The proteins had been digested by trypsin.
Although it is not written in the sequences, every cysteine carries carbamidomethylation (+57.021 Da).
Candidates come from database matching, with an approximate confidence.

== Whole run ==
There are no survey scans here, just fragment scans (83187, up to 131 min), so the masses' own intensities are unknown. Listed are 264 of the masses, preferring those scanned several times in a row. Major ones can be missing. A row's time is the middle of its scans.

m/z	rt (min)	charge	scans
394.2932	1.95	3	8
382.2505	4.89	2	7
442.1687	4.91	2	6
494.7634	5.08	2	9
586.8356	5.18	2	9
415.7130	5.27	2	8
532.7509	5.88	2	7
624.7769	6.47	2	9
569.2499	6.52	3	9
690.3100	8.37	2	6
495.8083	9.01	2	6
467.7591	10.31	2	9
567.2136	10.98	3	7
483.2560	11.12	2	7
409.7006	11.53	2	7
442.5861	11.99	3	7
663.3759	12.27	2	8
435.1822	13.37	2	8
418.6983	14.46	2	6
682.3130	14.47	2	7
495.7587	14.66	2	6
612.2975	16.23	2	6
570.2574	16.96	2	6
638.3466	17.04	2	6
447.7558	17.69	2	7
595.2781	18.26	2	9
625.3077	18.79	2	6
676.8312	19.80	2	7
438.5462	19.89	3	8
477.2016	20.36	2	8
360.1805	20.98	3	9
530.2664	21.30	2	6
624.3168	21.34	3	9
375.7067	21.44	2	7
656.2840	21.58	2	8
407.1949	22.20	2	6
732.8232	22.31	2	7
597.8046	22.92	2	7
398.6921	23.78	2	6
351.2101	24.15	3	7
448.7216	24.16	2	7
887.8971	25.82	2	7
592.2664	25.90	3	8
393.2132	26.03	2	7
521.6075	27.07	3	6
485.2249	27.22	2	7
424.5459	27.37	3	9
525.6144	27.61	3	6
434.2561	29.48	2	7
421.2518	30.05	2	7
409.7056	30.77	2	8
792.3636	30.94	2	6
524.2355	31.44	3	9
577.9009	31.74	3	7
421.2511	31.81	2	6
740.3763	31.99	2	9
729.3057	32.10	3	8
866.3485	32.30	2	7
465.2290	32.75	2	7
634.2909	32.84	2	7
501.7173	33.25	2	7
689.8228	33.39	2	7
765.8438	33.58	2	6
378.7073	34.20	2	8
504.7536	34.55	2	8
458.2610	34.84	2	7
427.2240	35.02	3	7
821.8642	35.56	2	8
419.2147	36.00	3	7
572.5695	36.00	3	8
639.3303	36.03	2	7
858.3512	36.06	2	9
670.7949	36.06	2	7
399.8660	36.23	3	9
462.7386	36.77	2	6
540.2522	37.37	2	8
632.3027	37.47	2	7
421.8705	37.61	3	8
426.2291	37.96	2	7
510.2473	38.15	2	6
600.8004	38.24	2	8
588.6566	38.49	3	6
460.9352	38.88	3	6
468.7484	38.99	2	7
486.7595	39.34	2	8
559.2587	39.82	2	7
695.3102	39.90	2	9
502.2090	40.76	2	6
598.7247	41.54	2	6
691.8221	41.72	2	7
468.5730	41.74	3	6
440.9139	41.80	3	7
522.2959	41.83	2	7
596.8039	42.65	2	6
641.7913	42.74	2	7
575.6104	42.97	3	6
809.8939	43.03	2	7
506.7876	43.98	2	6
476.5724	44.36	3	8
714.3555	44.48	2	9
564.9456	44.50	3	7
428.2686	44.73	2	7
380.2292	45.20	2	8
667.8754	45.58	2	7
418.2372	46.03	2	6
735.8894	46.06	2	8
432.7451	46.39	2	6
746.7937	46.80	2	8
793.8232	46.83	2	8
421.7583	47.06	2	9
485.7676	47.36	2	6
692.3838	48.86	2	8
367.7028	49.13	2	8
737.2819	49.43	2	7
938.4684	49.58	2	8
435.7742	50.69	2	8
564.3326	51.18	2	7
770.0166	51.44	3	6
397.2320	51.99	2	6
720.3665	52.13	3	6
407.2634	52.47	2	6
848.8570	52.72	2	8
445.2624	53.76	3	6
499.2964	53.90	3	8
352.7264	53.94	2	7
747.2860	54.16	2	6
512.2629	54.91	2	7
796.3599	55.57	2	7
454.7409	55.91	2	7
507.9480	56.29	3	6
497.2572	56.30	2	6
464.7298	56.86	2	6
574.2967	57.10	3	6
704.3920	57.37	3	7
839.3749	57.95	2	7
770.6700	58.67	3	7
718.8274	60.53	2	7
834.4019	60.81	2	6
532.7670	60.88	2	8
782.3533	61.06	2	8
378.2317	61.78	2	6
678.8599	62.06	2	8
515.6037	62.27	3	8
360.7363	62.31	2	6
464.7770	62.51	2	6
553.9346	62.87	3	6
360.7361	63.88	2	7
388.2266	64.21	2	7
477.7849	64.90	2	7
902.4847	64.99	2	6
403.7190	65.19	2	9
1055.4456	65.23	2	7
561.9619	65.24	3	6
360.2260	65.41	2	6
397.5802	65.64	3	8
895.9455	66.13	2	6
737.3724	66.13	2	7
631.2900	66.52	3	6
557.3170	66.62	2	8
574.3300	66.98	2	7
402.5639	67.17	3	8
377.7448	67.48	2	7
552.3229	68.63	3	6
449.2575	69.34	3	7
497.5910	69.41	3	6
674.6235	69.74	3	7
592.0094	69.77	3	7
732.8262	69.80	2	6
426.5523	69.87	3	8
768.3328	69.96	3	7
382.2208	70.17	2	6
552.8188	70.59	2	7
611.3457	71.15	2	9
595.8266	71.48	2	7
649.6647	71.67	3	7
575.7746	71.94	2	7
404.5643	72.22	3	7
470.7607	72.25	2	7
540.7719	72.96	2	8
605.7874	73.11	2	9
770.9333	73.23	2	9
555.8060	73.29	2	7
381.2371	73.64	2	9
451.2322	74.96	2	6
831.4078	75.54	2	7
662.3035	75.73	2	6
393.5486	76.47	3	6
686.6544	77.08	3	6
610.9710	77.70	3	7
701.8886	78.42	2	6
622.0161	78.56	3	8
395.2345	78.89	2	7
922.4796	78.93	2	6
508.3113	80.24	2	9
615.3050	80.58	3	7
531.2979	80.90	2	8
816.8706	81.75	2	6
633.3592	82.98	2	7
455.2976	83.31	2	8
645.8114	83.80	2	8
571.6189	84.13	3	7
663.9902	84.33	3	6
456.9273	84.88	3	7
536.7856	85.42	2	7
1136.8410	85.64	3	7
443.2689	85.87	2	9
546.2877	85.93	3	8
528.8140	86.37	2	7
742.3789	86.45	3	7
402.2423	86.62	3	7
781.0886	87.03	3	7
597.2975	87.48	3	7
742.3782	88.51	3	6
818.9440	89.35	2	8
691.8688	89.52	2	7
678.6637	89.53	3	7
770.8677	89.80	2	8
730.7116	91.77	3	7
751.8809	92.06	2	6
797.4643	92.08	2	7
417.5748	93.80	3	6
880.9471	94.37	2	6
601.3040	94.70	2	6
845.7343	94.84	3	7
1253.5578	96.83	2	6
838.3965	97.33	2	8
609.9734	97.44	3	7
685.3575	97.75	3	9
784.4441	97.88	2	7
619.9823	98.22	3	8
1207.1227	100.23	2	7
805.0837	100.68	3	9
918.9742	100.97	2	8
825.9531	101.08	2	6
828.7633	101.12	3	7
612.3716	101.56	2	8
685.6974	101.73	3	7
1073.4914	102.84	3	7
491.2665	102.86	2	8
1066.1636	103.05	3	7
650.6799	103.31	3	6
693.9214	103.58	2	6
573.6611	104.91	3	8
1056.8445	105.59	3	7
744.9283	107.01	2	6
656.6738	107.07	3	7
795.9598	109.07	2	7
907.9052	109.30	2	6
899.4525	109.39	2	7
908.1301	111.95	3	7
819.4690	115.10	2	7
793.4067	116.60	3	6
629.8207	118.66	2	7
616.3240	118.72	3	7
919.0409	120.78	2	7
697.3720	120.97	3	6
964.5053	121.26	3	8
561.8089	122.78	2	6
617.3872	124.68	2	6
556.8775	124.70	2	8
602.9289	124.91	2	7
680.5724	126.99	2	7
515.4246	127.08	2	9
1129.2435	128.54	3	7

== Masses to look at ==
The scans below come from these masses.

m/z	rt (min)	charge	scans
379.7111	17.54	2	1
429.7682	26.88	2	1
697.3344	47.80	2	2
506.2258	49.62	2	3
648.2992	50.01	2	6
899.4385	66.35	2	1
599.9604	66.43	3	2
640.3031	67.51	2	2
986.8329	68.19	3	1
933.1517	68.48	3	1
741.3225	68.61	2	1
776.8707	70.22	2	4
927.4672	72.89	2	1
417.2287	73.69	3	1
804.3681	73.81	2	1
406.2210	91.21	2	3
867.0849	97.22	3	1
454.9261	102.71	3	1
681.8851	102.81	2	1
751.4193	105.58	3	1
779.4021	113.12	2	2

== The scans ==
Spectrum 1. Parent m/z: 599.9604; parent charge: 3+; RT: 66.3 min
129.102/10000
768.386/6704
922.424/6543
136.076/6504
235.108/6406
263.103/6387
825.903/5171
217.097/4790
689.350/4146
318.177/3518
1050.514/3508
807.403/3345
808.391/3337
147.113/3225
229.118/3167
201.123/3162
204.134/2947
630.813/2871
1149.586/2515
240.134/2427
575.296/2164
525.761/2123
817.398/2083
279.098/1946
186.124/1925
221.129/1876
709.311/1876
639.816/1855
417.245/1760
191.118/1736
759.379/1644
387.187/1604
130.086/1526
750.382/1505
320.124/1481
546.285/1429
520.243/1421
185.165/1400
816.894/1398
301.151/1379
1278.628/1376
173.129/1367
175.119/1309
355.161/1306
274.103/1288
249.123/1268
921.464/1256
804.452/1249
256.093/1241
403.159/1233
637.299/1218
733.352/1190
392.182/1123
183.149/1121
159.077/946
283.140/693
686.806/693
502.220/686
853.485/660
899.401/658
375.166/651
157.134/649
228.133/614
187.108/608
Sequences that fit:
  FDGTVEVKDGGFEVNGK, probability 0.99
Fragment annotation: 129.102: y1-H2O; 130.086: y1-NH3; 147.113: y1; 159.077: int(GT); 173.129: int(TV-CO); 186.124: y2-H2O; 187.108: y2-NH3; 201.123: int(TV); 204.134: y2; 229.118: int(VE); 235.108: a2; 256.093: int(DGT-H2O); 263.103: b2; 274.103: int(DGT); 301.151: y3-NH3; 318.177: y3; 320.124: b3; 387.187: int(GTVE); 403.159: b4-H2O; 417.245: y4; 502.220: b5-H2O; 520.243: b5; 525.761: y10++; 546.285: y5; 575.296: y11++; 630.813: y12-H2O++; 639.816: y12++; 689.350: y13++; 733.352: y7-NH3; 750.382: y7; 759.379: y15-H2O++; 768.386: y15++; 807.403: y8; 816.894: y16-H2O++; 817.398: y16-NH3++; 825.903: y16++; 922.424: y9; 1050.514: y10; 1149.586: y11; 1278.628: y12

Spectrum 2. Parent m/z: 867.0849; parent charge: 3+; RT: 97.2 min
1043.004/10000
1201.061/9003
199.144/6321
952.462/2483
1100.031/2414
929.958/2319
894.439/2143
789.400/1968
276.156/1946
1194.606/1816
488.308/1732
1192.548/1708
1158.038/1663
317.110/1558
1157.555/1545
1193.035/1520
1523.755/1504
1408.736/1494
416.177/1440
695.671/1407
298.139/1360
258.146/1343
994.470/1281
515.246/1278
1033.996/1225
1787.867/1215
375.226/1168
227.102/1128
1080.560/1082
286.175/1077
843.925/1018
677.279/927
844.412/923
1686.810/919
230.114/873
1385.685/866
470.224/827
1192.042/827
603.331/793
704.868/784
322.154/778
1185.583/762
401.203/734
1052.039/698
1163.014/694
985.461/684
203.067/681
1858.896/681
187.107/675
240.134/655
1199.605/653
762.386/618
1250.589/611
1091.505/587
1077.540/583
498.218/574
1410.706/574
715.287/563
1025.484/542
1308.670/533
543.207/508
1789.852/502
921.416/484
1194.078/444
Sequences that fit:
  VVSDNPEATYDTLNKYGEDLVEK, probability 0.99
Fragment annotation: 187.107: int(VS); 199.144: b2; 203.067: int(SD); 227.102: int(PE); 258.146: y2-H2O; 276.156: y2; 286.175: b3; 298.139: int(PEA); 317.110: int(SDN); 375.226: y3; 401.203: b4; 416.177: int(VSDN); 488.308: y4; 498.218: b5-NH3; 515.246: b5; 603.331: y5; 677.279: int(PEATYD); 704.868: y12++; 762.386: y13++; 789.400: y7; 843.925: y14++; 894.439: y15++; 929.958: y16++; 952.462: y8; 985.461: y17-H2O++; 994.470: y17++; 1033.996: y18-H2O++; 1043.004: y18++; 1080.560: y9; 1091.505: y19-NH3++; 1100.031: y19++; 1157.555: y20++; 1192.042: y21-H2O++; 1192.548: y21-NH3++; 1194.606: y10; 1201.061: y21++; 1250.589: y22++; 1408.736: y12; 1523.755: y13; 1686.810: y14; 1787.867: y15; 1858.896: y16

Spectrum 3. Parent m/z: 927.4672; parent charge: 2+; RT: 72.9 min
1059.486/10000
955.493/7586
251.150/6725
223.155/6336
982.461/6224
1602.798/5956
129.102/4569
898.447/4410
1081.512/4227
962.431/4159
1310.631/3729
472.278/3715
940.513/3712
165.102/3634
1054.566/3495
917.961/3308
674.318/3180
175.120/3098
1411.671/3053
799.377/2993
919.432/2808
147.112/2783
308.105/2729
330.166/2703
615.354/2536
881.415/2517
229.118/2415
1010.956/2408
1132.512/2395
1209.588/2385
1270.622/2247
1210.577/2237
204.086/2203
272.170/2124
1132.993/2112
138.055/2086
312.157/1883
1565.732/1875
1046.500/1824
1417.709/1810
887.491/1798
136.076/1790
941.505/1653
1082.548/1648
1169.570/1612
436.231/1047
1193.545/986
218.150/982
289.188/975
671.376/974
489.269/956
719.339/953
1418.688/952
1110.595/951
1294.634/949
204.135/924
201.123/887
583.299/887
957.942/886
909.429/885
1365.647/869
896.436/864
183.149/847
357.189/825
Sequences that fit:
  HIGQFTDVPAGDINVGGR via the M+1 peak, probability 0.90
Fragment annotation: 175.120: y1; 223.155: a2; 251.150: b2; 312.157: int(DVP); 436.231: b4; 583.299: b5; 615.354: y6; 799.377: b7; 881.415: b8-NH3; 898.447: b8; 917.961: p-H2O++; 955.493: y10; 1054.566: y11; 1169.570: y12; 1270.622: y13; 1417.709: y14; 1602.798: y16

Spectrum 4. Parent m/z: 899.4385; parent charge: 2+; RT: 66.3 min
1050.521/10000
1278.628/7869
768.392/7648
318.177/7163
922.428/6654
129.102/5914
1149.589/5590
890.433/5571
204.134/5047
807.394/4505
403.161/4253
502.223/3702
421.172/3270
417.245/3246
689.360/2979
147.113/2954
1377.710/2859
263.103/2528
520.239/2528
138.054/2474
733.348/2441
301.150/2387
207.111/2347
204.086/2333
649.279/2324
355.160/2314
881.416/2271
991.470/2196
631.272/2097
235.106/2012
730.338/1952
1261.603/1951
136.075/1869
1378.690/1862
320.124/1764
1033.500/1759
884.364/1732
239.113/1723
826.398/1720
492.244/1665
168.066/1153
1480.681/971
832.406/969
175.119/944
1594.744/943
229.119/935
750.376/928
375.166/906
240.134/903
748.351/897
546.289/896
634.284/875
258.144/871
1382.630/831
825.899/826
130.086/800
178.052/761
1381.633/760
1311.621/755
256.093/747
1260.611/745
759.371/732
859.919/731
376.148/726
Same neutral mass as scan 1, at another charge and at about the same time. Shared peaks include scan 1's y8, y9, y10, y11, y12, y13++, y15++ and y16++.
Sequences that fit:
  FDGTVEVKDGGFEVNGK, probability 0.99
Fragment annotation: 129.102: y1-H2O; 130.086: y1-NH3; 147.113: y1; 204.134: y2; 229.119: int(VE); 235.106: a2; 240.134: int(GTV-H2O); 258.144: int(GTV); 263.103: b2; 301.150: y3-NH3; 318.177: y3; 320.124: b3; 403.161: b4-H2O; 417.245: y4; 421.172: b4; 492.244: a5; 502.223: b5-H2O; 520.239: b5; 546.289: y5; 631.272: b6-H2O; 649.279: b6; 689.360: y13++; 730.338: b7-H2O; 733.348: y7-NH3; 748.351: b7; 750.376: y7; 759.371: y15-H2O++; 768.392: y15++; 807.394: y8; 825.899: y16++; 890.433: p-H2O++; 922.428: y9; 991.470: b9; 1033.500: y10-NH3; 1050.521: y10; 1149.589: y11; 1260.611: y12-H2O; 1261.603: y12-NH3; 1278.628: y12; 1377.710: y13; 1381.633: b13; 1382.630: b13 isotope; 1480.681: b14; 1594.744: b15

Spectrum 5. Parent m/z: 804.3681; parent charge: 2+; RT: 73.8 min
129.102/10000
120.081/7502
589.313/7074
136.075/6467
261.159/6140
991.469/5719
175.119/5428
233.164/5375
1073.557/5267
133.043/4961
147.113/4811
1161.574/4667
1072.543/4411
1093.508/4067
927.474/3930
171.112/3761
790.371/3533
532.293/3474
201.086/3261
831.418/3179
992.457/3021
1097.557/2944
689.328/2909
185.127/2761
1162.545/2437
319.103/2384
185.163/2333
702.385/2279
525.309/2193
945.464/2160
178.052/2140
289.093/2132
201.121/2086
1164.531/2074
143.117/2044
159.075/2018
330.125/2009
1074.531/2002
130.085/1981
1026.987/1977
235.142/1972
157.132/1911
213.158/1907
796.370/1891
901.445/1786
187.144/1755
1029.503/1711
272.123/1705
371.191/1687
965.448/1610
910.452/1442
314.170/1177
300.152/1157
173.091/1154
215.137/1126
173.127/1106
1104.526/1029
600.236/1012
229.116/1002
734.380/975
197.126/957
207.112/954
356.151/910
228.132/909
Sequences that fit:
  TGCQGLCELGPLM(ox)R, probability 0.99
Fragment annotation: 133.043: C(cam) immonium; 159.075: b2; 175.119: y1; 319.103: b3; 532.293: y4; 589.313: y5; 600.236: b6-NH3; 702.385: y6; 927.474: y8-CH4SO; 991.469: y8; 1161.574: y10

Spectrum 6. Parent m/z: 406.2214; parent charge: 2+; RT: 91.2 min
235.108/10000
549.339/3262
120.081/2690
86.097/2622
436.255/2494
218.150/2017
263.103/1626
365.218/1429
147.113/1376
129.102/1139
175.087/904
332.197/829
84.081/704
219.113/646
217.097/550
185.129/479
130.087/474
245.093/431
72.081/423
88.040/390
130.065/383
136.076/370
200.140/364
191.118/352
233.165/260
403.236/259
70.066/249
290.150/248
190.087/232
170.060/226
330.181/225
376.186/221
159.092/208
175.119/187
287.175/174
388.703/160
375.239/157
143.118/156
Sequences that fit:
  DFLAFAK, probability 0.98
Fragment annotation: 84.081: K-NH3 immonium; 86.097: L/I immonium; 88.040: a1; 120.081: F immonium; 129.102: y1-H2O; 130.087: y1-NH3; 147.113: y1; 185.129: int(LA); 191.118: int(AF-CO); 200.140: y2-H2O; 218.150: y2; 219.113: int(AF); 235.108: a2; 245.093: b2-H2O; 263.103: b2; 290.150: int(AFA); 332.197: int(FLA); 365.218: y3; 376.186: b3; 403.236: int(LAFA); 436.255: y4; 549.339: y5

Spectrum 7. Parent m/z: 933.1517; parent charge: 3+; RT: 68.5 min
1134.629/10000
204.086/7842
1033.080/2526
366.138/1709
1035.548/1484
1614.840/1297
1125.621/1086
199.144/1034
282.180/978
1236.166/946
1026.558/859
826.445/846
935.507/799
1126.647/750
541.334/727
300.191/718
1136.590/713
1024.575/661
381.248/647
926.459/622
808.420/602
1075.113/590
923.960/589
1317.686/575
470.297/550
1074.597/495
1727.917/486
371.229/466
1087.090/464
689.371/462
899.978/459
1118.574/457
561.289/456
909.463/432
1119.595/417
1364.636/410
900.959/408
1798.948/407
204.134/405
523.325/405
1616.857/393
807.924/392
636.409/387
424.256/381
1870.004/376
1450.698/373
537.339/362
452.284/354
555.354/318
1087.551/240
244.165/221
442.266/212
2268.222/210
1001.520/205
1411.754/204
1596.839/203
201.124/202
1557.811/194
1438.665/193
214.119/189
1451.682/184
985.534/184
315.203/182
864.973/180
Sequences that fit:
  VVTVAALGTN(HexNAc2Hex2)ISIHKDEIGK via the M+2 peak, probability 0.90
Fragment annotation: 199.144: b2; 201.124: int(VT); 204.086: ox HexNAc; 204.134: y2; 282.180: b3-H2O; 300.191: b3; 366.138: ox HexHexNAc; 371.229: int(VTVA); 381.248: b4-H2O; 452.284: b5-H2O; 470.297: b5; 523.325: b6-H2O; 541.334: b6; 561.289: y5; 636.409: b7-H2O; 826.445: y7; 1026.558: y9; 1033.080: Y0++; 1126.647: b12; 1134.629: Y1++; 1236.166: Y2++; 1411.754: y13; 2268.222: Y1

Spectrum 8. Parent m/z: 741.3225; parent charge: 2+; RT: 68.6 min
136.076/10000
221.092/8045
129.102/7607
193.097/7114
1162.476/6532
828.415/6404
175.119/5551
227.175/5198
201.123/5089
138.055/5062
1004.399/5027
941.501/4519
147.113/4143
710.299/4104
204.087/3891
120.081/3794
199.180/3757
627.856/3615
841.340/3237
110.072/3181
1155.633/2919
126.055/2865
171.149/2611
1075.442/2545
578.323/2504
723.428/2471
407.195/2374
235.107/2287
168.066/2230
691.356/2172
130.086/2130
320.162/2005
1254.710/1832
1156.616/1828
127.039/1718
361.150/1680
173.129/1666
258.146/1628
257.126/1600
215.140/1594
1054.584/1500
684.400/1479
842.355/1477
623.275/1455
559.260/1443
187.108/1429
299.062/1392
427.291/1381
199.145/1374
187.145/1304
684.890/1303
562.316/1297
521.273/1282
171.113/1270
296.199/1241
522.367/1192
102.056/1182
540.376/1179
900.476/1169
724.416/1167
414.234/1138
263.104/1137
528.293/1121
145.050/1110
Sequences that fit:
  GYVSAYMSTDMEK, probability 0.90
Fragment annotation: 102.056: E immonium; 129.102: y1-H2O; 130.086: y1-NH3; 136.076: Y immonium; 147.113: y1; 193.097: a2; 221.092: b2; 258.146: y2-H2O; 320.162: b3; 407.195: b4; 623.275: y5; 710.299: y6; 841.340: y7; 1004.399: y8; 1075.442: b10; 1162.476: y10
Probably mixed in: ILVTLLHEMQKR (2+), giving 175.119: y1; 227.175: b2; 427.291: b4; 540.376: b5; 562.316: y4; 691.356: y5; 828.415: y6; 941.501: y7; 1054.584: y8; 1155.633: y9

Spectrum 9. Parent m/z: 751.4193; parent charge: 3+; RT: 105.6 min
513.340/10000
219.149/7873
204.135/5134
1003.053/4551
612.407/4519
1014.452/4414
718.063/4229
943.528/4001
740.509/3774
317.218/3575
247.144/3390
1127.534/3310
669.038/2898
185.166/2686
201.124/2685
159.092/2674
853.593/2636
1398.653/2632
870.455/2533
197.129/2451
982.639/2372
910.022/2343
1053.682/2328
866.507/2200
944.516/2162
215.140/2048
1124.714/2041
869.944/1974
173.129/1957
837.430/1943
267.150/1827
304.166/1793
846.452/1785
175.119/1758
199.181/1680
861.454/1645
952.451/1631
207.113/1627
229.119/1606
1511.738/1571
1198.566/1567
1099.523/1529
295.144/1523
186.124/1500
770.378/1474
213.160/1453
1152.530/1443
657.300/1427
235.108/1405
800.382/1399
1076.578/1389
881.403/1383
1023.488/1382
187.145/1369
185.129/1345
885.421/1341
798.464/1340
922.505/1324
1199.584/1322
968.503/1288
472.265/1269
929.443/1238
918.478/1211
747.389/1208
Sequences that fit:
  VFGESHIDEIAAELKVPVLGK via the M+1 peak, probability 0.99
Fragment annotation: 185.129: int(IA); 185.166: int(VL-CO); 186.124: y2-H2O; 197.129: int(VP); 201.124: int(ID-CO); 204.135: y2; 213.160: int(VL); 219.149: a2; 229.119: int(ID); 247.144: b2; 304.166: b3; 317.218: y3; 513.340: y5; 612.407: y6; 657.300: b6; 669.038: y19+++; 718.063: y20+++; 740.509: y7; 770.378: b7; 853.593: y8; 861.454: b16-NH3++; 866.507: y16++; 869.944: b16++; 885.421: b8; 910.022: y17++; 918.478: b17++; 982.639: y9; 1003.053: y19++; 1014.452: b9; 1053.682: y10; 1076.578: y20++; 1124.714: y11; 1127.534: b10; 1198.566: b11; 1398.653: b13; 1511.738: b14

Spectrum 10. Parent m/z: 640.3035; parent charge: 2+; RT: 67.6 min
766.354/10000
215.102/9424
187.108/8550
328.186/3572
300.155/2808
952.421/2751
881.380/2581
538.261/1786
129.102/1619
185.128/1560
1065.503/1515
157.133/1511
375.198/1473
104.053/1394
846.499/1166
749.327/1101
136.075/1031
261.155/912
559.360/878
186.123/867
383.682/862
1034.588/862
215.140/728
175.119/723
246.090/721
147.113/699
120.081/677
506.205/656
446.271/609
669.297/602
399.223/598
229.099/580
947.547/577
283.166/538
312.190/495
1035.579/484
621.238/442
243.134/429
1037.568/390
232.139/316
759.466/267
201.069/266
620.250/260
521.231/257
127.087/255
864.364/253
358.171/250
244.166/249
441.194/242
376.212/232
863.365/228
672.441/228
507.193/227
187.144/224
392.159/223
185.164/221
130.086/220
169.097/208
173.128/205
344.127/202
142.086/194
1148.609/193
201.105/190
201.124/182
Sequences that fit:
  DVLADPMYNNK, probability 0.99
Fragment annotation: 104.053: M immonium; 129.102: y1-H2O; 130.086: y1-NH3; 136.075: Y immonium; 147.113: y1; 157.133: int(LA-CO); 185.128: int(LA); 187.108: a2; 201.105: int(PM-CO); 215.102: b2; 229.099: int(PM); 261.155: y2; 300.155: int(LAD); 328.186: b3; 344.127: int(DPM); 358.171: y3-NH3; 375.198: y3; 383.682: y6++; 399.223: b4; 441.194: y7++; 506.205: int(PMYN); 507.193: int(DPMY); 521.231: y4-NH3; 538.261: y4; 620.250: int(PMYNN); 669.297: y5; 749.327: y6-NH3; 766.354: y6; 863.365: y7-H2O; 864.364: y7-H2O isotope; 881.380: y7; 952.421: y8; 1065.503: y9

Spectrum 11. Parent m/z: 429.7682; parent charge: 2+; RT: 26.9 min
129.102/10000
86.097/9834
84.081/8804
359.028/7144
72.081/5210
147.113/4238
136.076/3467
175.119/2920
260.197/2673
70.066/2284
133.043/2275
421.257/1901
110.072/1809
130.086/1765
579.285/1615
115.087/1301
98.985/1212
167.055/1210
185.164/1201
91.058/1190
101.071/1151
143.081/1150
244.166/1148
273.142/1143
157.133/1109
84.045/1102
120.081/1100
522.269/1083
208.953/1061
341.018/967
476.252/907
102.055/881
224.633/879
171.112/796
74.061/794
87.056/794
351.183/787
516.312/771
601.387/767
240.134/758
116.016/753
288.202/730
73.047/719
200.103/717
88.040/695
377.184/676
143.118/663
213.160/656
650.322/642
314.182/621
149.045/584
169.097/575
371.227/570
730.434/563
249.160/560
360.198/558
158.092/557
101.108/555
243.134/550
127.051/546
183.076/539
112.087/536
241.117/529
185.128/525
Sequences that fit:
  KEVIELK, probability 0.70
  none of these, probability 0.30
Fragment annotation: 72.081: V immonium; 84.045: E-H2O immonium; 84.081: K-NH3 immonium; 86.097: L/I immonium; 101.108: a1; 102.055: E immonium; 129.102: y1-H2O; 130.086: y1-NH3; 147.113: y1; 240.134: b2-H2O; 241.117: b2-NH3; 260.197: y2; 371.227: y3-H2O; 421.257: p-NH3++; 601.387: y5; 730.434: y6

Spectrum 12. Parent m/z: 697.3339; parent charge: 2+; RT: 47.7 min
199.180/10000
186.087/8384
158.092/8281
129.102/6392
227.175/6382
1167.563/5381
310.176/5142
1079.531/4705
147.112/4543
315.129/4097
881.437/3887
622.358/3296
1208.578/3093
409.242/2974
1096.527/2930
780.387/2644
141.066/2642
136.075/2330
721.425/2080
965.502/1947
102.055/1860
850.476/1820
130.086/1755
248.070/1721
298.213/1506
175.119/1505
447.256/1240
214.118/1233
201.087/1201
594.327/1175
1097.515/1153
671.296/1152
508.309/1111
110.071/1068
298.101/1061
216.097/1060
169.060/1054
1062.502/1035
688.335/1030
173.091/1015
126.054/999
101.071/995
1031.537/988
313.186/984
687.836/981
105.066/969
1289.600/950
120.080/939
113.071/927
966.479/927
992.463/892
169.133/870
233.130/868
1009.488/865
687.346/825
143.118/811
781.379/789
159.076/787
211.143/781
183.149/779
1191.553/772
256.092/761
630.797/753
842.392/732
Sequences that fit:
  NAENDEVNVVYK, probability 0.99
Fragment annotation: 102.055: E immonium; 129.102: y1-H2O; 130.086: y1-NH3; 136.075: Y immonium; 147.112: y1; 158.092: a2; 169.060: b2-NH3; 173.091: int(AE-CO); 186.087: b2; 201.087: int(AE); 214.118: int(VN); 298.101: b3-NH3; 310.176: y2; 313.186: int(VNV); 315.129: b3; 409.242: y3; 508.309: y4; 622.358: y5; 688.335: p-H2O++; 721.425: y6; 850.476: y7; 965.502: y8; 1062.502: y9-NH3; 1079.531: y9; 1191.553: y10-NH3; 1208.578: y10

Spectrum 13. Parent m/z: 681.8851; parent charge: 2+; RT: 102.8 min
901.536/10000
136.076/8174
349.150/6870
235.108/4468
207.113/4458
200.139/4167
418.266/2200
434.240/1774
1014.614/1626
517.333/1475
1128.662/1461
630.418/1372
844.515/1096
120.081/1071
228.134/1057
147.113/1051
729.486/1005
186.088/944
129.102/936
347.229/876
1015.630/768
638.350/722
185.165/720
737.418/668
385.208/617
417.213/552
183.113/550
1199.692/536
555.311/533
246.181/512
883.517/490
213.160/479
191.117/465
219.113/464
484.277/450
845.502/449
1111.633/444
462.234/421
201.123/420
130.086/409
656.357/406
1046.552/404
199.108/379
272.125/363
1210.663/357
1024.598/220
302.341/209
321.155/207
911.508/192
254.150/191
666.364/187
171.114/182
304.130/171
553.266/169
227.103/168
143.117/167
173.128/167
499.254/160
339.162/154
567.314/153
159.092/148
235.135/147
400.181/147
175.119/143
Sequences that fit:
  YANIGDVIVATVK, probability 0.99
Fragment annotation: 129.102: y1-H2O; 130.086: y1-NH3; 136.076: Y immonium; 143.117: int(IG-CO); 147.113: y1; 171.114: int(IG); 173.128: int(TV-CO); 183.113: int(TV-H2O); 185.165: int(VI-CO); 186.088: int(AN); 200.139: int(NI-CO); 201.123: int(TV); 207.113: a2; 213.160: int(VI); 228.134: int(NI); 235.108: b2; 246.181: y2; 272.125: int(GDV); 321.155: a3; 347.229: y3; 349.150: b3; 385.208: int(IGDV); 400.181: int(NIGD); 418.266: y4; 434.240: a4; 462.234: b4; 517.333: y5; 630.418: y6; 729.486: y7; 844.515: y8; 883.517: y9-H2O; 901.536: y9; 1014.614: y10; 1111.633: y11-NH3; 1128.662: y11; 1199.692: y12

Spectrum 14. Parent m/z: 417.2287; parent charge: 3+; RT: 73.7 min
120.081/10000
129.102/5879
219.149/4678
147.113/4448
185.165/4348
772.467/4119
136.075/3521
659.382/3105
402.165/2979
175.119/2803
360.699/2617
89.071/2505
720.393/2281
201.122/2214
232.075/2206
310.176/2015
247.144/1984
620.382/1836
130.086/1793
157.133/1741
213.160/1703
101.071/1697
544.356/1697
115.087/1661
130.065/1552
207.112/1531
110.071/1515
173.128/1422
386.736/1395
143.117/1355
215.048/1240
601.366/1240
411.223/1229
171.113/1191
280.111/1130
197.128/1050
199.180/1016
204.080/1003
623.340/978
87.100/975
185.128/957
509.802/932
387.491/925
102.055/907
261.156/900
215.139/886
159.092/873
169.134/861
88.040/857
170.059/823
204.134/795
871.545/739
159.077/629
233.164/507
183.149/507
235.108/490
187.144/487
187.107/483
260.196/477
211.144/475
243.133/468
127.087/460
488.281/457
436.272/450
Sequences that fit:
  ACFVLDAIRGK, probability 0.99
Fragment annotation: 88.040: D immonium; 120.081: F immonium; 129.102: y1-H2O; 130.086: y1-NH3; 147.113: y1; 187.107: y2-NH3; 204.080: a2; 204.134: y2; 232.075: b2; 386.736: y7++; 411.223: p-H2O+++; 436.272: y8++; 509.802: y9++; 544.356: y5; 659.382: y6; 772.467: y7

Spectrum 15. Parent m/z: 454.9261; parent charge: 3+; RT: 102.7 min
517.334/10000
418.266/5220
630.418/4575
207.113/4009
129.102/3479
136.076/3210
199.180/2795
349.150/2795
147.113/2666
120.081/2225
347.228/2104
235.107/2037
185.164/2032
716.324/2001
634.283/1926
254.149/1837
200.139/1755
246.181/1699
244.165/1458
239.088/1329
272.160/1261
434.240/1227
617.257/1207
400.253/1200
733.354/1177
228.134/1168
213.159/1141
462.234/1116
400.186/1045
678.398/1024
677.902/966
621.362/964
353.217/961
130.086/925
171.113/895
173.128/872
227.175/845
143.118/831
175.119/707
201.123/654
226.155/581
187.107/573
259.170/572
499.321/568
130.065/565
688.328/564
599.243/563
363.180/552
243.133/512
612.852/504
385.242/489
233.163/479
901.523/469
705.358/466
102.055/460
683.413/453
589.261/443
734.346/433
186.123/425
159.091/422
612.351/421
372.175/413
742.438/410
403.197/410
Same neutral mass as scan 13, at another charge and at about the same time. Recurring here: scan 13's b3, b4, y1, y2, y3, y4, y5 and y6.
Sequences that fit:
  YANIGDVIVATVK, probability 0.99
Fragment annotation: 129.102: y1-H2O; 130.086: y1-NH3; 136.076: Y immonium; 143.118: int(IG-CO); 147.113: y1; 171.113: int(IG); 185.164: int(VI-CO); 200.139: int(NI-CO); 201.123: y4-NH3++; 207.113: a2; 213.159: int(VI); 228.134: int(NI); 235.107: b2; 246.181: y2; 254.149: int(VAT-H2O); 259.170: y5++; 272.160: int(VAT); 347.228: y3; 349.150: b3; 385.242: int(IVAT); 400.253: y4-H2O; 418.266: y4; 434.240: a4; 462.234: b4; 499.321: y5-H2O; 517.334: y5; 617.257: b6-NH3; 630.418: y6; 634.283: b6; 705.358: a7; 716.324: b7-NH3; 733.354: b7

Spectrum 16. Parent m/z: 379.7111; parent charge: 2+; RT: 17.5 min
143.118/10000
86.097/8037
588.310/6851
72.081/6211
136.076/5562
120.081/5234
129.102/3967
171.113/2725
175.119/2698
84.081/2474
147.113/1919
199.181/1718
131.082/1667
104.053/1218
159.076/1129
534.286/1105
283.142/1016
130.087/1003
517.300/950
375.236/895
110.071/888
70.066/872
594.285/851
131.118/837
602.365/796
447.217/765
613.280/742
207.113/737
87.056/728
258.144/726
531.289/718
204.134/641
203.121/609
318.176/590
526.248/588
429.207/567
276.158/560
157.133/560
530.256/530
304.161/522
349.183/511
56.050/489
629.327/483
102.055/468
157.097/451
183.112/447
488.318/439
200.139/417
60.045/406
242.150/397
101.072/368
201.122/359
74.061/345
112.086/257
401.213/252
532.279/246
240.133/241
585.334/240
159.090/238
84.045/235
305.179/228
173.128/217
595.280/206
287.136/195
Sequences that fit:
  AVGNIER, probability 0.35
  none of these, probability 0.65
Fragment annotation: 72.081: V immonium; 84.045: E-H2O immonium; 86.097: L/I immonium; 87.056: N immonium; 102.055: E immonium; 112.086: R-NH3 immonium; 129.102: int(VG-CO); 143.118: a2; 157.097: int(VG); 171.113: b2; 175.119: y1; 200.139: a3; 287.136: y2-NH3; 304.161: y2; 531.289: y4; 588.310: y5

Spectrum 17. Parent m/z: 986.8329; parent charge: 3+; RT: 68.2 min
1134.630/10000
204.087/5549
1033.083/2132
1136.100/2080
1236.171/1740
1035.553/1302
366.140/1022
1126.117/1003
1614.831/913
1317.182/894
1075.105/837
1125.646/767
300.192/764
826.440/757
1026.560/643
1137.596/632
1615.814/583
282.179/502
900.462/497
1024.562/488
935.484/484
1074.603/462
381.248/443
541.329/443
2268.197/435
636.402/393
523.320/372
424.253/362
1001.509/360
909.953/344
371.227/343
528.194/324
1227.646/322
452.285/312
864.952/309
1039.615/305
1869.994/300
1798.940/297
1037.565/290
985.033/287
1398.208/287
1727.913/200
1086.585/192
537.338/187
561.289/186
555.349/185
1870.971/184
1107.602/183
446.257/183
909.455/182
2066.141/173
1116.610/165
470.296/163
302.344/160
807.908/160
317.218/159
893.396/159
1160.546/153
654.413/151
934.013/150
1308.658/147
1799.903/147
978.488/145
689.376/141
Sequences that fit:
  VVTVAALGTN(HexNAc2Hex3)ISIHKDEIGK via the M+1 peak, probability 0.90
Fragment annotation: 204.087: ox HexNAc; 282.179: b3-H2O; 300.192: b3; 317.218: y3; 366.140: ox HexHexNAc; 371.227: int(VTVA); 381.248: b4-H2O; 446.257: y4; 452.285: b5-H2O; 470.296: b5; 523.320: b6-H2O; 528.194: ox Hex2HexNAc; 541.329: b6; 561.289: y5; 636.402: b7-H2O; 654.413: b7; 689.376: y6; 826.440: y7; 934.013: y18++; 1026.560: y9; 1033.083: Y0++; 1039.615: b11; 1134.630: Y1++; 1236.171: Y2++; 1317.182: Y3++; 1398.208: Y4++

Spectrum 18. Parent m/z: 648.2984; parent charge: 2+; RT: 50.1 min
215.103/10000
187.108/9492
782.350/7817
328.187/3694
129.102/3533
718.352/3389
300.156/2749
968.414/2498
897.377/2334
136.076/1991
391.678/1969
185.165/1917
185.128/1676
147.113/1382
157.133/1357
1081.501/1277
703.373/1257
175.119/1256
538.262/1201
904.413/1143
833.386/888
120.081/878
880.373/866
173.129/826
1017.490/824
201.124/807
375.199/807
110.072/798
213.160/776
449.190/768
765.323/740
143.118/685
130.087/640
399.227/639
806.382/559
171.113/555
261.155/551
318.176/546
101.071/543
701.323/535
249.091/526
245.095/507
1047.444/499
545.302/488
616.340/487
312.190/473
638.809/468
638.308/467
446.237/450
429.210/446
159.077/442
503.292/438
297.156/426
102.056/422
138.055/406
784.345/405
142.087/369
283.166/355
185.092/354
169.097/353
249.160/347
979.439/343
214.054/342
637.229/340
Relative to scan 10, the neutral mass is about 15.99 Da heavier. Shared peaks include scan 10's b2, b3, b4, y1, y2, y3 and y4. Moved by the same mass, divided by the ion's charge: scan 10's y6 to 782.350, y6++ to 391.678, y7 to 897.377, y7++ to 449.190, y8 to 968.414.
Sequences that fit:
  DVLADPM(ox)YNNK, probability 0.99
Fragment annotation: 129.102: y1-H2O; 130.087: y1-NH3; 136.076: Y immonium; 147.113: y1; 157.133: int(LA-CO); 185.128: int(LA); 187.108: a2; 215.103: b2; 245.095: int(PM(ox)); 261.155: y2; 300.156: int(LAD); 328.187: b3; 375.199: y3; 391.678: y6++; 399.227: b4; 449.190: y7++; 538.262: y4; 718.352: y6-CH4SO; 765.323: y6-NH3; 782.350: y6; 897.377: y7; 904.413: y8-CH4SO; 968.414: y8; 1081.501: y9
Probably mixed in: VIVCHLGNGSSISAVQNGK (3+), giving 213.160: b2; 318.176: y3; 446.237: y4; 545.302: y5; 616.340: y6; 703.373: y7

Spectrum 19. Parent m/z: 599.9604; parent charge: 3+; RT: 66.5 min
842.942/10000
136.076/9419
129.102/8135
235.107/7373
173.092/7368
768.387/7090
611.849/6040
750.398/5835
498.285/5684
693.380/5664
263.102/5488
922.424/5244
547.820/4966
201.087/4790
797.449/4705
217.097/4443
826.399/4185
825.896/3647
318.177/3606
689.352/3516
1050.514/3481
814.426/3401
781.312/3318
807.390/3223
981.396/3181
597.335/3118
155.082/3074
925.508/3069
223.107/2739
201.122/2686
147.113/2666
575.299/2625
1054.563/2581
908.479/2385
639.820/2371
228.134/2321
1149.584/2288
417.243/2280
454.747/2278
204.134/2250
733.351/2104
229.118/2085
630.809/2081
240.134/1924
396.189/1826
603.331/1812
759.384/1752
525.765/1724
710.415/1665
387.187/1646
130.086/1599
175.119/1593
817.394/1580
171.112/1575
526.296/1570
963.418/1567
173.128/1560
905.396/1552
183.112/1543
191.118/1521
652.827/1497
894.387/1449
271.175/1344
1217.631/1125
Same precursor as scan 1 and at about the same time. Shared peaks include scan 1's y10, y10++, y11, y11++, y12++, y13++, y15++ and y16++.
Sequences that fit:
  FDGTVEVKDGGFEVNGK, probability 0.99
Fragment annotation: 129.102: y1-H2O; 130.086: y1-NH3; 147.113: y1; 204.134: y2; 235.107: a2; 263.102: b2; 318.177: y3; 387.187: int(GTVE); 417.243: y4; 525.765: y10++; 575.299: y11++; 630.809: y12-H2O++; 639.820: y12++; 689.352: y13++; 733.351: y7-NH3; 759.384: y15-H2O++; 768.387: y15++; 807.390: y8; 825.896: y16++; 826.399: y16++ isotope; 905.396: y9-NH3; 922.424: y9; 1050.514: y10; 1149.584: y11

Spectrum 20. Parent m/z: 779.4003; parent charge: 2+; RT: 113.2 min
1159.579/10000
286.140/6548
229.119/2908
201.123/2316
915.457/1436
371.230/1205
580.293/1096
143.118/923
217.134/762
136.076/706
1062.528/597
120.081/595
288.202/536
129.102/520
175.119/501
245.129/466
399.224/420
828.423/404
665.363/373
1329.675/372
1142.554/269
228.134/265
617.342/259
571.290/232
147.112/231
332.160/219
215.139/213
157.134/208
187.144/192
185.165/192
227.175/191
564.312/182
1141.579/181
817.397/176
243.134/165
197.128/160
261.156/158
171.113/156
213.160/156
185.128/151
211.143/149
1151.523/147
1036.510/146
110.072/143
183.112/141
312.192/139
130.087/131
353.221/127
Sequences that fit:
  DIGIPFSYTFELR, probability 0.99
Fragment annotation: 120.081: F immonium; 136.076: Y immonium; 143.118: int(IG-CO); 171.113: int(IG); 175.119: y1; 201.123: a2; 211.143: int(IP); 215.139: int(EL-CO); 217.134: int(PF-CO); 229.119: b2; 243.134: int(EL); 245.129: int(PF); 286.140: b3; 288.202: y2; 332.160: int(PFS); 371.230: a4; 399.224: b4; 564.312: y4; 571.290: y9-H2O++; 580.293: y9++; 665.363: y5; 828.423: y6; 915.457: y7; 1062.528: y8; 1142.554: y9-NH3; 1159.579: y9; 1329.675: y11

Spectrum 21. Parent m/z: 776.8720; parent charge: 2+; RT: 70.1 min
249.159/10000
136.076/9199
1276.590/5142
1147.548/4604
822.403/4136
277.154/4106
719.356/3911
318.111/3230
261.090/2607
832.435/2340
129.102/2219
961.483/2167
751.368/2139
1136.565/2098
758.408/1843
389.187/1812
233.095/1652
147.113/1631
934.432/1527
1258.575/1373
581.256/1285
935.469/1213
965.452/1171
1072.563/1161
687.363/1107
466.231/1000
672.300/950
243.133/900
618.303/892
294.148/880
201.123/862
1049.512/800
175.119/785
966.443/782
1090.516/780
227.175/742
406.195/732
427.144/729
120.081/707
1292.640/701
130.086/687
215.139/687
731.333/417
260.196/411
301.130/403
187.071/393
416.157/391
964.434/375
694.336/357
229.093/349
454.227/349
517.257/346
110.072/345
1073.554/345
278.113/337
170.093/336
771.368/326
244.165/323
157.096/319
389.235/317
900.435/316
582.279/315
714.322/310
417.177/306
Sequences that fit:
  YLEGEEITNDELK, probability 0.99
Fragment annotation: 129.102: y1-H2O; 130.086: y1-NH3; 136.076: Y immonium; 147.113: y1; 187.071: int(EG); 215.139: int(IT); 243.133: int(LE); 249.159: a2; 260.196: y2; 277.154: b2; 389.235: y3; 406.195: b3; 618.303: y5; 719.356: y6; 832.435: y7; 961.483: y8; 1090.516: y9; 1147.548: y10; 1258.575: y11-H2O; 1276.590: y11

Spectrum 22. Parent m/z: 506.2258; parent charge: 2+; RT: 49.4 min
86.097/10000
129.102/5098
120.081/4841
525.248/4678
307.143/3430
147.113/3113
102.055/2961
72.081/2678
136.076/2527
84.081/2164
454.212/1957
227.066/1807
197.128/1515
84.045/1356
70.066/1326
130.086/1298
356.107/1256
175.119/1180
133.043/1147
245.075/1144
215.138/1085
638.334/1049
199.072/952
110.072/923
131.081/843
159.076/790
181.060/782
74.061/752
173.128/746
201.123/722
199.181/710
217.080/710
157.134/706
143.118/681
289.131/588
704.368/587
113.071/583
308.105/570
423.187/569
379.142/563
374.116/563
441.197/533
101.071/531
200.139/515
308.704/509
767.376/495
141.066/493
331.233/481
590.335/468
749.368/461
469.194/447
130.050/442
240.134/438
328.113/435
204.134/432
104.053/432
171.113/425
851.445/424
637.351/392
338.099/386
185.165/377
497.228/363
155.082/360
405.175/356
Sequences that fit:
  EDEIAFCK, probability 0.99
Fragment annotation: 84.045: E-H2O immonium; 84.081: K-NH3 immonium; 86.097: L/I immonium; 102.055: a1; 120.081: F immonium; 129.102: y1-H2O; 130.086: y1-NH3; 133.043: C(cam) immonium; 147.113: y1; 217.080: a2; 227.066: b2-H2O; 245.075: b2; 289.131: y2-H2O; 307.143: y2; 308.105: int(FC); 356.107: b3-H2O; 374.116: b3; 379.142: int(AFC); 454.212: y3; 469.194: b4-H2O; 525.248: y4; 638.334: y5; 749.368: y6-H2O; 767.376: y6

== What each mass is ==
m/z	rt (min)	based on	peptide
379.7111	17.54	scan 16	AVGNIER (only a guess)
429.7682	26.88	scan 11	KEVIELK (uncertain)
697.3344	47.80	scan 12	NAENDEVNVVYK
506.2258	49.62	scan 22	EDEIAFCK
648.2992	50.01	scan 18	DVLADPM(ox)YNNK
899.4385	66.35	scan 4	FDGTVEVKDGGFEVNGK
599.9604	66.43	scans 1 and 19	FDGTVEVKDGGFEVNGK
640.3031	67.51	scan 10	DVLADPMYNNK
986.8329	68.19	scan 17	VVTVAALGTN(HexNAc2Hex3)ISIHKDEIGK via the M+1 peak
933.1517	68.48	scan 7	VVTVAALGTN(HexNAc2Hex2)ISIHKDEIGK via the M+2 peak
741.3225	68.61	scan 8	GYVSAYMSTDMEK
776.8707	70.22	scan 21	YLEGEEITNDELK
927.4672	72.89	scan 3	HIGQFTDVPAGDINVGGR via the M+1 peak
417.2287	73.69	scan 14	ACFVLDAIRGK
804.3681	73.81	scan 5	TGCQGLCELGPLM(ox)R
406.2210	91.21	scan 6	DFLAFAK
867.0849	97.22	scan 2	VVSDNPEATYDTLNKYGEDLVEK
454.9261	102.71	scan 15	YANIGDVIVATVK
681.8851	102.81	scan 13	YANIGDVIVATVK
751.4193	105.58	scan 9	VFGESHIDEIAAELKVPVLGK via the M+1 peak
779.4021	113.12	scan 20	DIGIPFSYTFELR